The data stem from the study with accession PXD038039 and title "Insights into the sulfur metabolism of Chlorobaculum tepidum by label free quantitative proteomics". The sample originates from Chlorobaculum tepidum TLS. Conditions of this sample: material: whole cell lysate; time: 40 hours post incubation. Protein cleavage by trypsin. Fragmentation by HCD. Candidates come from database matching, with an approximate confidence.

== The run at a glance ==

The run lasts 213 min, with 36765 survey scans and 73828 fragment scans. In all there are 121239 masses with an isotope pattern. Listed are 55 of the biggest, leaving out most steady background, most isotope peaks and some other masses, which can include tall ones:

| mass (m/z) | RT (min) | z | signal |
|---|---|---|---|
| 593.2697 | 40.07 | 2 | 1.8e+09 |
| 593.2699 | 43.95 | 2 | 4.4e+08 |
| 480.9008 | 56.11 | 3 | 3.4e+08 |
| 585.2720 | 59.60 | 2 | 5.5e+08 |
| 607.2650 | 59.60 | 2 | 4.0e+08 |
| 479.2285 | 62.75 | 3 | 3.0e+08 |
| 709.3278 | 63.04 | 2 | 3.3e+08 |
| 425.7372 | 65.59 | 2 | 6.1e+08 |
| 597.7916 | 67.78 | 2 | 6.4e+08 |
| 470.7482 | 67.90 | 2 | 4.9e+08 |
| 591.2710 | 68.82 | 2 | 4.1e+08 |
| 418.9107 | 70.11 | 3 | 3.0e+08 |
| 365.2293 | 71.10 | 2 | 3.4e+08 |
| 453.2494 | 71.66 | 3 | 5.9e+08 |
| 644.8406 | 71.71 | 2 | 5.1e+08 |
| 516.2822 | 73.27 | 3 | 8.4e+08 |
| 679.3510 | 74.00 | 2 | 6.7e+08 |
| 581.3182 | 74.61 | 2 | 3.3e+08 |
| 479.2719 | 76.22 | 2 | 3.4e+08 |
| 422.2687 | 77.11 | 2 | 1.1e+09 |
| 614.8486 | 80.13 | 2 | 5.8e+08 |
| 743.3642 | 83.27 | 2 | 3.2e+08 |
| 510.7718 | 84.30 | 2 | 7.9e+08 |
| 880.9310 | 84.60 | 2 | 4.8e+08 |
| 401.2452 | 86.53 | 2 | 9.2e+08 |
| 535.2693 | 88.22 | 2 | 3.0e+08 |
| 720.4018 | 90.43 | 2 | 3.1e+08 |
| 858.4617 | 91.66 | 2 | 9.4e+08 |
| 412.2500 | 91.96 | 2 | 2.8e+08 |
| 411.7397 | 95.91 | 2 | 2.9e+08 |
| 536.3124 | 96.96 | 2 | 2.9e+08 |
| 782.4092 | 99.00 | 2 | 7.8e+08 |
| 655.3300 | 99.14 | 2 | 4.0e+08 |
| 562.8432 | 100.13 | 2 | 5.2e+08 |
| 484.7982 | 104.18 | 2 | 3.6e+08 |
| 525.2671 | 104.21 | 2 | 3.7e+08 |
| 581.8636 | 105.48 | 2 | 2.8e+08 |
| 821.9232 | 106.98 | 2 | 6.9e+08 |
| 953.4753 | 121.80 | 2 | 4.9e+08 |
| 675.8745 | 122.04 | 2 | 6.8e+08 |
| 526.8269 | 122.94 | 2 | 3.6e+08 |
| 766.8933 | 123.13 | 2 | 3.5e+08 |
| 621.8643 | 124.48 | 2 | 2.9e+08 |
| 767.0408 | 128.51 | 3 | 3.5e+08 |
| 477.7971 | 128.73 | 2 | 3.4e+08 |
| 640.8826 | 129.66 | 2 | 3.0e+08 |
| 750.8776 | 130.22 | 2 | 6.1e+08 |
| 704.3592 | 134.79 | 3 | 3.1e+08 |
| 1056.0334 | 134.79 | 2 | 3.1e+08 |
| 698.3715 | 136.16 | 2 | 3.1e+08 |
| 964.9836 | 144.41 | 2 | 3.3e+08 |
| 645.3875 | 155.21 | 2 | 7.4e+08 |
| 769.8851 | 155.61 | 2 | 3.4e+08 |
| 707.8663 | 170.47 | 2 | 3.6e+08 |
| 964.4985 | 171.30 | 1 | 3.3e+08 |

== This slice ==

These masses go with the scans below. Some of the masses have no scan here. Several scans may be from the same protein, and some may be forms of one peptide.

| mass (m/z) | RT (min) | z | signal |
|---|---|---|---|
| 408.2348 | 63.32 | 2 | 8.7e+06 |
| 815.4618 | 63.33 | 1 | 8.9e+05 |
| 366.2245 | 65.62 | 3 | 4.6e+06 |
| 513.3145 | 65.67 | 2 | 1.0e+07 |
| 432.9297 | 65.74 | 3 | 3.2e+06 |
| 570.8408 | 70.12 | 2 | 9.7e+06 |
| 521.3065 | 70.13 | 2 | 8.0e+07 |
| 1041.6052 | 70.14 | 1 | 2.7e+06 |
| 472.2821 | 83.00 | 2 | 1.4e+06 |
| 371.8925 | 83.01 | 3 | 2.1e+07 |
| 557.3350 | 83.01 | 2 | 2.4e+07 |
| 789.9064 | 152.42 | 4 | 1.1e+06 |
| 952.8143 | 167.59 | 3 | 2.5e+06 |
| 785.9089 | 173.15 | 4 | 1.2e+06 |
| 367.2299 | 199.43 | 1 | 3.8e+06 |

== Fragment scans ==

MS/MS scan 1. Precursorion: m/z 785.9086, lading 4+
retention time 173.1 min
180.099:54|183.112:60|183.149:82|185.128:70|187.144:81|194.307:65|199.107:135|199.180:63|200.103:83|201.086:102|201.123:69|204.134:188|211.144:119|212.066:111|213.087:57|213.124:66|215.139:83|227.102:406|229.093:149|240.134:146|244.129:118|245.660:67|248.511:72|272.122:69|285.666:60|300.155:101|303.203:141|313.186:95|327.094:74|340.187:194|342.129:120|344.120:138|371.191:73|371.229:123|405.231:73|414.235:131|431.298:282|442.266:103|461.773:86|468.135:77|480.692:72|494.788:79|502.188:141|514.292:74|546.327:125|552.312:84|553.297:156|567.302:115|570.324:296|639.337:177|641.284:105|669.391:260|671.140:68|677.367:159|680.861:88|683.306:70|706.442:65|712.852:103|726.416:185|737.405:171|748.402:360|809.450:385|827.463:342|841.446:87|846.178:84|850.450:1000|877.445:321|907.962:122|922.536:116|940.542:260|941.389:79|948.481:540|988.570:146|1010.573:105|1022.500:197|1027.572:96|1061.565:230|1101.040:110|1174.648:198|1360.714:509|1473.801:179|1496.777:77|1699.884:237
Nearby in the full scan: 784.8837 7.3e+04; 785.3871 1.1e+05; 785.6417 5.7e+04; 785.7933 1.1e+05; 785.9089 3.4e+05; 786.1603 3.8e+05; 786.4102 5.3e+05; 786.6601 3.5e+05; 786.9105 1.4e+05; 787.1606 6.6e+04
Top hit: KEIAQVGTISANNDPEIGELIAEAMDKVGK
Certainty: 99%
Peak identities: 850.450 y(16)++, 948.481 y(9), 1360.714 y(13), 227.102 int PE, 809.450 b(8)-H2O, 748.402 y(7), 827.463 b(8), 877.445 y(8), 570.324 b(5), 431.298 y(4), 669.391 b(6), 940.542 b(9), 1699.884 y(16), 1061.565 y(10), 1174.648 y(11), 340.187 int PEI, 204.134 y(2), 726.416 b(7), 1473.801 y(14), 639.337 int PEIGEL, 737.405 y(14)++, 677.367 y(6), 553.297 b(5)-NH3, 229.093 int NN, 240.134 b(2)-H2O, 303.203 y(3), 344.120 int NND, 199.107 int PE-CO, 414.235 b(8)++, 546.327 y(5), 371.229 b(3), 907.962 y(17)++, 342.129 int DPE, 244.129 int DK, 922.536 b(9)-H2O, 567.302 y(16)+++, 1101.040 y(21)++, 442.266 b(4), 712.852 b(14)-NH3++, 201.086 int AE, 300.155 int EIG, 1027.572 b(10), 313.186 int IAQ, 680.861 y(13)++, 841.446 y(16)-H2O++, 461.773 b(9)-H2O++, 552.312 b(5)-H2O, 200.103 int AQ, 215.139 int TI, 187.144 int TI-CO, 514.292 b(10)++, 405.231 b(8)-H2O++, 185.128 int IA, 272.122 int AEA, 201.123 int IS, 213.124 b(4)-NH3++, 183.112 int IS-H2O, 285.666 b(5)++, 213.087 int DP

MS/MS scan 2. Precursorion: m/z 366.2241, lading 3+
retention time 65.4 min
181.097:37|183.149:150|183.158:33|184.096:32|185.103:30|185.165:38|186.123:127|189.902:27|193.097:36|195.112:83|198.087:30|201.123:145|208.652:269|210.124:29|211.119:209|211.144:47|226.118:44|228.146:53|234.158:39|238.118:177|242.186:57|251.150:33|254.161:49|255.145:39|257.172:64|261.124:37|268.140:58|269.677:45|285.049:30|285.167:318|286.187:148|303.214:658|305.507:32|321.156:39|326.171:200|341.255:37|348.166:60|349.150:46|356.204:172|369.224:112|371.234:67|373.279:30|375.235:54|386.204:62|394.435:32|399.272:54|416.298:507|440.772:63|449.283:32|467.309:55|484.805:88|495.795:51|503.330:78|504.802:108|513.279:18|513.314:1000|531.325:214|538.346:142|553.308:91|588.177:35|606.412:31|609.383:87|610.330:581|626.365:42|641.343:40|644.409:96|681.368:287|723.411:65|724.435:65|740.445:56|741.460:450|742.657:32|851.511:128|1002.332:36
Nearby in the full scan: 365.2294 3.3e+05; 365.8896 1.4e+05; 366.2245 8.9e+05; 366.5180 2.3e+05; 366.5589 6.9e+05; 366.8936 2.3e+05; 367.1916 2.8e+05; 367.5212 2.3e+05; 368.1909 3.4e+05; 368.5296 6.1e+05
Top hit: AGARPIDLKR
Certainty: 99%
Peak identities: 513.314 y(9)++, 303.214 y(2), 416.298 y(3), 741.460 y(6), 285.167 int GAR, 681.368 b(7), 208.652 y(3)++, 531.325 y(4), 326.171 int PID, 356.204 b(4), 183.149 int PI-CO, 286.187 y(2)-NH3, 504.802 y(9)-NH3++, 644.409 y(5), 484.805 y(8)++, 371.234 y(6)++, 724.435 y(6)-NH3, 440.772 y(7)-NH3++, 242.186 int LK, 399.272 y(3)-NH3, 228.146 int AR, 254.161 int RP, 211.144 int PI, 449.283 y(7)++

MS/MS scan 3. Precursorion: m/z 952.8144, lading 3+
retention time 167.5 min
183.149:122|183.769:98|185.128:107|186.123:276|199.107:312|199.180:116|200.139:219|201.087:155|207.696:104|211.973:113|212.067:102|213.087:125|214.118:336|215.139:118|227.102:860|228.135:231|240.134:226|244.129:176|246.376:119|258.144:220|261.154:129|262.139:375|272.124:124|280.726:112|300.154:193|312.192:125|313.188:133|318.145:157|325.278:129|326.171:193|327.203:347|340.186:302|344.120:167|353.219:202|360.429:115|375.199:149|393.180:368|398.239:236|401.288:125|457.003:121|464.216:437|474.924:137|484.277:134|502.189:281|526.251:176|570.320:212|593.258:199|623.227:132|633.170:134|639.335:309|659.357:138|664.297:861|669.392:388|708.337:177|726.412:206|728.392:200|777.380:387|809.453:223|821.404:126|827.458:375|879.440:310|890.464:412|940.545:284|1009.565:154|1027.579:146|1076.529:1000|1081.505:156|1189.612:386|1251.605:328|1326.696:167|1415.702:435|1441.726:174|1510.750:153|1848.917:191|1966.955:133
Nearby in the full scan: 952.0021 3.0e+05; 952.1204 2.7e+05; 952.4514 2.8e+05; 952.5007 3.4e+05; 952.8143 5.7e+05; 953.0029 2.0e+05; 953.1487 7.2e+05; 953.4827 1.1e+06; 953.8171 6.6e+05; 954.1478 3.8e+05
Relative to scan 1, the neutral mass is about 284.18 Da lighter. Recurring here: scan 1's b(5), b(6), b(7), b(8), b(9) and b(10). Shifted by that mass: scan 1's y(5) to 262.139 (y(2) here), y(6) to 393.180 (y(3) here), y(7) to 464.216 (y(4) here), y(8) to 593.258 (y(5) here), y(9) to 664.297 (y(6) here).
Top hit: KEIAQVGTISANNDPEIGELIAEAMDK
Certainty: 99%
Peak identities: 1076.529 y(10), 664.297 y(6), 227.102 int PE, 464.216 y(4), 1415.702 y(13), 890.464 y(8), 669.392 b(6), 777.380 y(7), 1189.612 y(11), 827.458 b(8), 262.139 y(2), 393.180 y(3), 199.107 int PE-CO, 639.335 int PEIGEL, 340.186 int PEI, 940.545 b(9), 228.135 int QV, 240.134 b(2)-H2O, 809.453 b(8)-H2O, 258.144 b(2), 200.139 int QV-CO, 570.320 b(5), 726.412 b(7), 353.219 b(3)-H2O, 593.258 y(5), 300.154 int EIG, 244.129 y(2)-H2O, 526.251 int PEIGE, 1441.726 b(14), 1326.696 b(13), 344.120 int NND, 201.087 int AE, 1009.565 b(10)-H2O, 1027.579 b(10), 313.188 int IAQ, 1966.955 b(19), 213.087 int DP, 272.124 int AEA, 215.139 int TI, 185.128 int IA

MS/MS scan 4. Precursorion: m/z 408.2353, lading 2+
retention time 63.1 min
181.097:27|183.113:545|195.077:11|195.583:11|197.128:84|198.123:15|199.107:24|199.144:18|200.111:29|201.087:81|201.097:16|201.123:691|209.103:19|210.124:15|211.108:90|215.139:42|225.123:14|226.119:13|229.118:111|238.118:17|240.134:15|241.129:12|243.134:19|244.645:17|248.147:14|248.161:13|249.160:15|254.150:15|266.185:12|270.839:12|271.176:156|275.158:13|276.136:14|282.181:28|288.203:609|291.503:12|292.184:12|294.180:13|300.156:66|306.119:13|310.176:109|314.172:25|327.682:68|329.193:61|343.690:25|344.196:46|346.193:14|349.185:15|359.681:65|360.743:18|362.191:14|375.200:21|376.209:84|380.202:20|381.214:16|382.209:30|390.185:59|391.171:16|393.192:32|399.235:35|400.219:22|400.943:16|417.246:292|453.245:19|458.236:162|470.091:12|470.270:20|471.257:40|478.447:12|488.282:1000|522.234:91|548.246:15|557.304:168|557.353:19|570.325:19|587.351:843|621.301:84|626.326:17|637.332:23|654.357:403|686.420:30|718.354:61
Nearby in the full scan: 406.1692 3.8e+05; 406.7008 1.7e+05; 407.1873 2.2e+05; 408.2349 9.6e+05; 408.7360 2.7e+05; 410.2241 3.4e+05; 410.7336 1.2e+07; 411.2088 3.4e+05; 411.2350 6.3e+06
Top hit: EVVAELR
Certainty: 99%
Peak identities: 488.282 y(4), 587.351 y(5), 201.123 a(2), 288.203 y(2), 417.246 y(3), 271.176 y(2)-NH3, 229.118 b(2), 310.176 b(3)-H2O, 211.108 b(2)-H2O, 201.087 int AE, 300.156 int VAE, 215.139 int EL-CO, 471.257 y(4)-NH3, 399.235 y(3)-H2O, 686.420 y(6), 314.172 int AEL, 400.219 y(3)-NH3, 470.270 y(4)-H2O, 243.134 int EL, 570.325 y(5)-NH3, 199.144 int VV, 244.645 y(4)++, 381.214 b(4)-H2O, 225.123 int EL-H2O, 294.180 y(5)++

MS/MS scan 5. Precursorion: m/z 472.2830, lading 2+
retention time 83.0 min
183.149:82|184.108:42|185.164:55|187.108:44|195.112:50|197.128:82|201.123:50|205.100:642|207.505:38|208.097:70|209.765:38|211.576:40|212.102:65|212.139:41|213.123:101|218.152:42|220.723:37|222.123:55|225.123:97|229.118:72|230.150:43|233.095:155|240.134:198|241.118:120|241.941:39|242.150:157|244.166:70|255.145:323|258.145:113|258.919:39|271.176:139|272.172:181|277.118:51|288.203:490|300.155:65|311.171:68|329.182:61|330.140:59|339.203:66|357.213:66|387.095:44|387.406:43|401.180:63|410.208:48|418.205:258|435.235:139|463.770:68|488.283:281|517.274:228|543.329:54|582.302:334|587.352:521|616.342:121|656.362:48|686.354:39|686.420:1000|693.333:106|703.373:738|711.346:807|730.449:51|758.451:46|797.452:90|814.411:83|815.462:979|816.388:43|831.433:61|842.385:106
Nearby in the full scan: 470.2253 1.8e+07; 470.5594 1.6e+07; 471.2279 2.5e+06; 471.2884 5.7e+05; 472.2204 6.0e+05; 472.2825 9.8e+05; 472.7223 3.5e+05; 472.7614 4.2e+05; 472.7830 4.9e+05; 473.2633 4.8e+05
Against scan 4, the neutral mass is about 128.10 Da heavier. The peaks in common include that scan's y(2), y(4), y(5) and y(6). Shifted by that mass: scan 4's b(2) to 357.213 (b(3) here).
Top hit: KEVVAELR
Certainty: 99%
Peak identities: 686.420 y(6), 815.462 y(7), 587.352 y(5), 288.203 y(2), 488.283 y(4), 240.134 b(2)-H2O, 271.176 y(2)-NH3, 241.118 b(2)-NH3, 258.145 b(2), 797.452 y(7)-H2O, 463.770 p-NH3++, 339.203 b(3)-H2O, 357.213 b(3), 300.155 int VAE, 656.362 b(6), 230.150 a(2)

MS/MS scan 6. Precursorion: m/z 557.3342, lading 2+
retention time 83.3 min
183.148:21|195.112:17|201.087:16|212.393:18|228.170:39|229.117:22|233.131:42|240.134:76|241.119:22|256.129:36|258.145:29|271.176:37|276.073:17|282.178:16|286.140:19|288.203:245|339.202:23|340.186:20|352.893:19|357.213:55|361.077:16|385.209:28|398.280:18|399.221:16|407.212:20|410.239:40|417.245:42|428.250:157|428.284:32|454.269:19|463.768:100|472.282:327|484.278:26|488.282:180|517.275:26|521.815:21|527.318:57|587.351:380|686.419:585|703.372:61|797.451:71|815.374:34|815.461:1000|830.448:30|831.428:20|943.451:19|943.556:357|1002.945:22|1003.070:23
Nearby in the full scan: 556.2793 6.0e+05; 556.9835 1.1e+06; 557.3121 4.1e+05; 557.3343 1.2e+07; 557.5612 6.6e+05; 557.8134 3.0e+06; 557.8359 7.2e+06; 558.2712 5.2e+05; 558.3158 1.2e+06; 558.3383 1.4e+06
Relative to scan 5, the neutral mass is about 170.10 Da heavier. The two peak together, so the shorter may have broken off the longer in the ion source. The peaks in common include that scan's y(2), y(4), y(5), y(6) and y(7). Shifted by that mass: that scan's b(2) to 428.250 (b(4) here), b(3) to 527.318 (b(5) here).
Top hit: AVKEVVAELR
Certainty: 99%
Peak identities: 815.461 y(7), 686.419 y(6), 587.351 y(5), 943.556 y(8), 472.282 y(8)++, 288.203 y(2), 488.282 y(4), 428.250 b(4), 463.768 y(8)-NH3++, 240.134 int KE-H2O, 797.451 y(7)-H2O, 527.318 b(5), 357.213 int VKE, 417.245 y(3), 410.239 b(4)-H2O, 228.170 int VK, 271.176 y(2)-NH3, 258.145 int KE, 339.202 int VKE-H2O, 229.117 int EV, 521.815 y(9)++, 399.221 int EVVA, 282.178 b(3)-NH3, 201.087 int AE

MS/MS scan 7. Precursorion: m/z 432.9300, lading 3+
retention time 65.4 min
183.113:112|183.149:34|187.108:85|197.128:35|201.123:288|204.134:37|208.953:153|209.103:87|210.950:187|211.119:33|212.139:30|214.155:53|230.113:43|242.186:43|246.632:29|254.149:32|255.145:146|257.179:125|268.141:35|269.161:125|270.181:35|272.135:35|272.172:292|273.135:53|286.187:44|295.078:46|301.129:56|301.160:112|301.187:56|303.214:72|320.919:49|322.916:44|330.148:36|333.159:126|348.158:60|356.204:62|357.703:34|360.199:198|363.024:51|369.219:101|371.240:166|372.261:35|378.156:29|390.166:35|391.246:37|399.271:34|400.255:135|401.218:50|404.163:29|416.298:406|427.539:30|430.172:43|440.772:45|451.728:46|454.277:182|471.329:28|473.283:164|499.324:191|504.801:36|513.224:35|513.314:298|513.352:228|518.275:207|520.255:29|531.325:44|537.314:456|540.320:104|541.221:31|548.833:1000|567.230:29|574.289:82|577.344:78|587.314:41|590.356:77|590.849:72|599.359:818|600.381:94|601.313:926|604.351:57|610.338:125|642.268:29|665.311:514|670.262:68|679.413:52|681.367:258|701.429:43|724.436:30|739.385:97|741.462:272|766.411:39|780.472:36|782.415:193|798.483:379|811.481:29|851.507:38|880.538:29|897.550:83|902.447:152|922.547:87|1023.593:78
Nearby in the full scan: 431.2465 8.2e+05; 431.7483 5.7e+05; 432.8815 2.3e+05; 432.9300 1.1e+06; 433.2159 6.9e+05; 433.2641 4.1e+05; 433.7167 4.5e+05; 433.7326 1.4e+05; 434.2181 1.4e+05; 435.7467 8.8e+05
Against scan 2, this peptide measures about 200.12 Da heavier. Shared peaks include that scan's y(2), y(3), y(4), y(6) and y(9)++.
Top hit: VTAGARPIDLKR
Certainty: 99%
Peak identities: 548.833 y(10)++, 599.359 y(11)++, 416.298 y(3), 513.314 y(9)++, 201.123 b(2), 741.462 y(6), 183.113 b(2)-H2O, 540.320 y(10)-NH3++, 590.356 y(11)-H2O++, 590.849 y(11)-NH3++, 303.214 y(2), 356.204 int AGAR, 440.772 y(7)-NH3++, 286.187 y(2)-NH3, 531.325 y(4), 230.113 int TAG, 504.801 y(9)-NH3++, 399.271 y(3)-NH3, 254.149 b(3)-H2O, 724.436 y(6)-NH3, 880.538 y(7)-NH3

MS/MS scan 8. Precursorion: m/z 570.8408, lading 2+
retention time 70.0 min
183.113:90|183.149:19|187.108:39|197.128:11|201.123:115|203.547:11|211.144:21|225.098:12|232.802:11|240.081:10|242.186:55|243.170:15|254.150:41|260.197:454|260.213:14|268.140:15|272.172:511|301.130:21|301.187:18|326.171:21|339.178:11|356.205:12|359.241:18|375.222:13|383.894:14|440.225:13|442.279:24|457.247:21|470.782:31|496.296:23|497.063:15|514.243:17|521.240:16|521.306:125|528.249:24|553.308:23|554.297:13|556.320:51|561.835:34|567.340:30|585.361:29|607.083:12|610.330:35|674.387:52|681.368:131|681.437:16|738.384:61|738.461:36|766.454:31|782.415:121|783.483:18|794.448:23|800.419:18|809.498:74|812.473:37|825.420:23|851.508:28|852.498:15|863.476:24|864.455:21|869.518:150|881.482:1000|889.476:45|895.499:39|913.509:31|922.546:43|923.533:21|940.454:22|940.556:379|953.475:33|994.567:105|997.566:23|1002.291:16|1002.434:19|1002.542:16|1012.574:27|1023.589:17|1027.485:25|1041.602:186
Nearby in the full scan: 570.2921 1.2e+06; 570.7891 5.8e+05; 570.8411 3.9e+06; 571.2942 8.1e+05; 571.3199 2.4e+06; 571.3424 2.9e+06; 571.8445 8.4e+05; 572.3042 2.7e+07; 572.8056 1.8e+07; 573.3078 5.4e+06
Compared with scan 7, the neutral mass is about 156.10 Da lighter. Recurring here: that scan's b(2). Shifted by that mass, divided by the ion's charge: scan 7's y(3) to 260.197 (y(2) here), y(4) to 375.222 (y(3) here), y(6) to 585.361 (y(5) here), y(10)++ to 470.782 (y(9)++ here), y(11)++ to 521.306 (y(10)++ here).
Top hit: VTAGARPIDLK
Certainty: 99%
Peak identities: 881.482 b(9), 260.197 y(2), 940.556 y(9), 1041.602 y(10), 869.518 y(8), 521.306 y(10)++, 201.123 b(2), 994.567 b(10), 183.113 b(2)-H2O, 242.186 y(2)-H2O, 556.320 b(6), 922.546 y(9)-H2O, 254.150 b(3)-H2O, 738.461 a(8), 561.835 p-H2O++, 766.454 b(8), 470.782 y(9)++, 585.361 y(5), 851.508 y(8)-H2O, 863.476 b(9)-H2O, 326.171 int PID, 923.533 y(9)-NH3, 864.455 b(9)-NH3, 211.144 int PI, 183.149 int PI-CO, 1023.589 y(10)-H2O, 852.498 y(8)-NH3, 243.170 y(2)-NH3, 375.222 y(3), 356.205 int AGAR

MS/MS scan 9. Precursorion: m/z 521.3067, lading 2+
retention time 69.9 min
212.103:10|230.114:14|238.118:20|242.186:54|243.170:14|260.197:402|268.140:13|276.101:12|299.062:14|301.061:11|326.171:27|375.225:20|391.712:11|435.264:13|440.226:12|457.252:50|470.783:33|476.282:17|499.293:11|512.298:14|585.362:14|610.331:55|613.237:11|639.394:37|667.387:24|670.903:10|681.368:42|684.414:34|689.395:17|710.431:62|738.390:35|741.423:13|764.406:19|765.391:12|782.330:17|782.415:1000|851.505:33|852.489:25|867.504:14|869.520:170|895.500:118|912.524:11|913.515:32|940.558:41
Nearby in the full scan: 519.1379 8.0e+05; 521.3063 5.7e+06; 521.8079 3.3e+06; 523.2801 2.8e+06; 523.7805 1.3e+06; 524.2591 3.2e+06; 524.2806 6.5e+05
Against scan 8, this peptide measures about 99.07 Da lighter. The two peak together, so the shorter may have broken off the longer in the ion source. Recurring here: scan 8's y(2), y(3), y(5), y(8), y(9) and y(9)++. Moved by the same mass: scan 8's b(6) to 457.252 (b(5) here), b(8) to 667.387 (b(7) here), b(9) to 782.415 (b(8) here), b(10) to 895.500 (b(9) here).
Top hit: TAGARPIDLK
Certainty: 99%
Peak identities: 782.415 b(8), 260.197 y(2), 869.520 y(8), 895.500 b(9), 242.186 y(2)-H2O, 457.252 b(5), 940.558 y(9), 639.394 a(7), 851.505 y(8)-H2O, 470.783 y(9)++, 326.171 int PID, 852.489 y(8)-NH3, 667.387 b(7), 375.225 y(3), 764.406 b(8)-H2O, 230.114 b(3), 243.170 y(2)-NH3, 867.504 a(9), 512.298 p-H2O++, 585.362 y(5), 435.264 y(8)++, 765.391 b(8)-NH3, 440.226 b(5)-NH3, 391.712 b(8)++, 212.103 b(3)-H2O

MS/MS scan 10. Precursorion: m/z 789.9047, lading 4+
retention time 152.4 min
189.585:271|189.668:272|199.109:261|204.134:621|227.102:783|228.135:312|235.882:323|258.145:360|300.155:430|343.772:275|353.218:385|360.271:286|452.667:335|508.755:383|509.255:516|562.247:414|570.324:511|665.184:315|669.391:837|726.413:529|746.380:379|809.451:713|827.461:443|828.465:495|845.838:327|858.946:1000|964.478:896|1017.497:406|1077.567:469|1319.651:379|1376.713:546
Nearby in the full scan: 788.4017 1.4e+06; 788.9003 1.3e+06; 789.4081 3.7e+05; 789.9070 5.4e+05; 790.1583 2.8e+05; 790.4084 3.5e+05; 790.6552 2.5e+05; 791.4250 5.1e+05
Compared with scan 1, the neutral mass is about 15.98 Da heavier. The peaks in common include scan 1's b(5), b(6), b(7), b(8) and y(2). Moved by the same mass: that scan's y(9) to 964.478, y(10) to 1077.567, y(13) to 1376.713.
Top hit: KEIAQVGTISANNDPEIGELIAEAM(ox)DKVGK
Certainty: 90%
Peak identities: 964.478 y(9), 669.391 b(6), 227.102 int PE, 809.451 b(8)-H2O, 204.134 y(2), 1376.713 y(13), 726.413 b(7), 570.324 b(5), 1077.567 y(10), 827.461 b(8), 300.155 int EIG, 353.218 b(3)-H2O, 746.380 y(7)-H2O, 258.145 b(2), 228.135 int QV, 199.109 int PE-CO

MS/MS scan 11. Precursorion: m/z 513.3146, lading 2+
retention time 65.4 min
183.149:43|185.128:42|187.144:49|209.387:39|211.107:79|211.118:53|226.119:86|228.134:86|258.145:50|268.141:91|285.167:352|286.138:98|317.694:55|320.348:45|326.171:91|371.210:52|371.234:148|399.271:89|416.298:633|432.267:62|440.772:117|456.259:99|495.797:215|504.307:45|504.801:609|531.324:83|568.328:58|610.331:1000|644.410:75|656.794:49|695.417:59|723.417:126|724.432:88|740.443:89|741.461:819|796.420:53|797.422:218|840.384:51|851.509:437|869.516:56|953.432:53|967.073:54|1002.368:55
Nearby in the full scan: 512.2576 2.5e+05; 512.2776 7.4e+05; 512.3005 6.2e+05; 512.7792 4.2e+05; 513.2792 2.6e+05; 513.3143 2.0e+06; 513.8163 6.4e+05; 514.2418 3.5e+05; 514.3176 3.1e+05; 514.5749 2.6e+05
Relative to scan 2, the neutral mass is about 71.04 Da lighter. Recurring here: that scan's y(3), y(4), y(5), y(6) and y(6)++. Shifted by that mass: that scan's b(4) to 285.167 (b(3) here), b(7) to 610.331 (b(6) here).
Top hit: GARPIDLKR
Certainty: 99%
Peak identities: 610.331 b(6), 741.461 y(6), 416.298 y(3), 504.801 p-NH3++, 851.509 b(8), 285.167 b(3), 371.234 y(6)++, 723.417 b(7), 440.772 y(7)-NH3++, 268.141 b(3)-NH3, 326.171 int PID, 399.271 y(3)-NH3, 724.432 y(6)-NH3, 531.324 y(4), 644.410 y(5), 695.417 a(7), 504.307 p-H2O++

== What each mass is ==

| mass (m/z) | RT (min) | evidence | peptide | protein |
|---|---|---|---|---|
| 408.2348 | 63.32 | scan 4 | EVVAELR | groEL |
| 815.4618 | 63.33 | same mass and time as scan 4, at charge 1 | EVVAELR | groEL |
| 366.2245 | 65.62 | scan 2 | AGARPIDLKR | groEL |
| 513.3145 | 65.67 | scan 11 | GARPIDLKR | groEL |
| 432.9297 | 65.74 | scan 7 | VTAGARPIDLKR | groEL |
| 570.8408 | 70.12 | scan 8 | VTAGARPIDLK | groEL |
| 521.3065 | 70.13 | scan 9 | TAGARPIDLK | groEL |
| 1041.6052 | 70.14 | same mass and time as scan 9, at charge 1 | TAGARPIDLK | groEL |
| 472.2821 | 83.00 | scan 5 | KEVVAELR | groEL |
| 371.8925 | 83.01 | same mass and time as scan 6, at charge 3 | AVKEVVAELR | groEL |
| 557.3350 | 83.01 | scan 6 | AVKEVVAELR | groEL |
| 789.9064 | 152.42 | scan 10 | KEIAQVGTISANNDPEIGELIAEAM(ox)DKVGK | groEL |
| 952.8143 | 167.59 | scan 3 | KEIAQVGTISANNDPEIGELIAEAMDK | groEL |
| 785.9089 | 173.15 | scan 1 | KEIAQVGTISANNDPEIGELIAEAMDKVGK | groEL |
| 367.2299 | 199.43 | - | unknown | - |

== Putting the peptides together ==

- Scans 1, 2, 3, 4, 5, 6, 7, 8, 9, 10 and 11: 10 peptides of Chaperonin GroEL (groEL, Q8KF02). These scans cover residues 107-118, 123-132 and 142-171 of its 545 residues.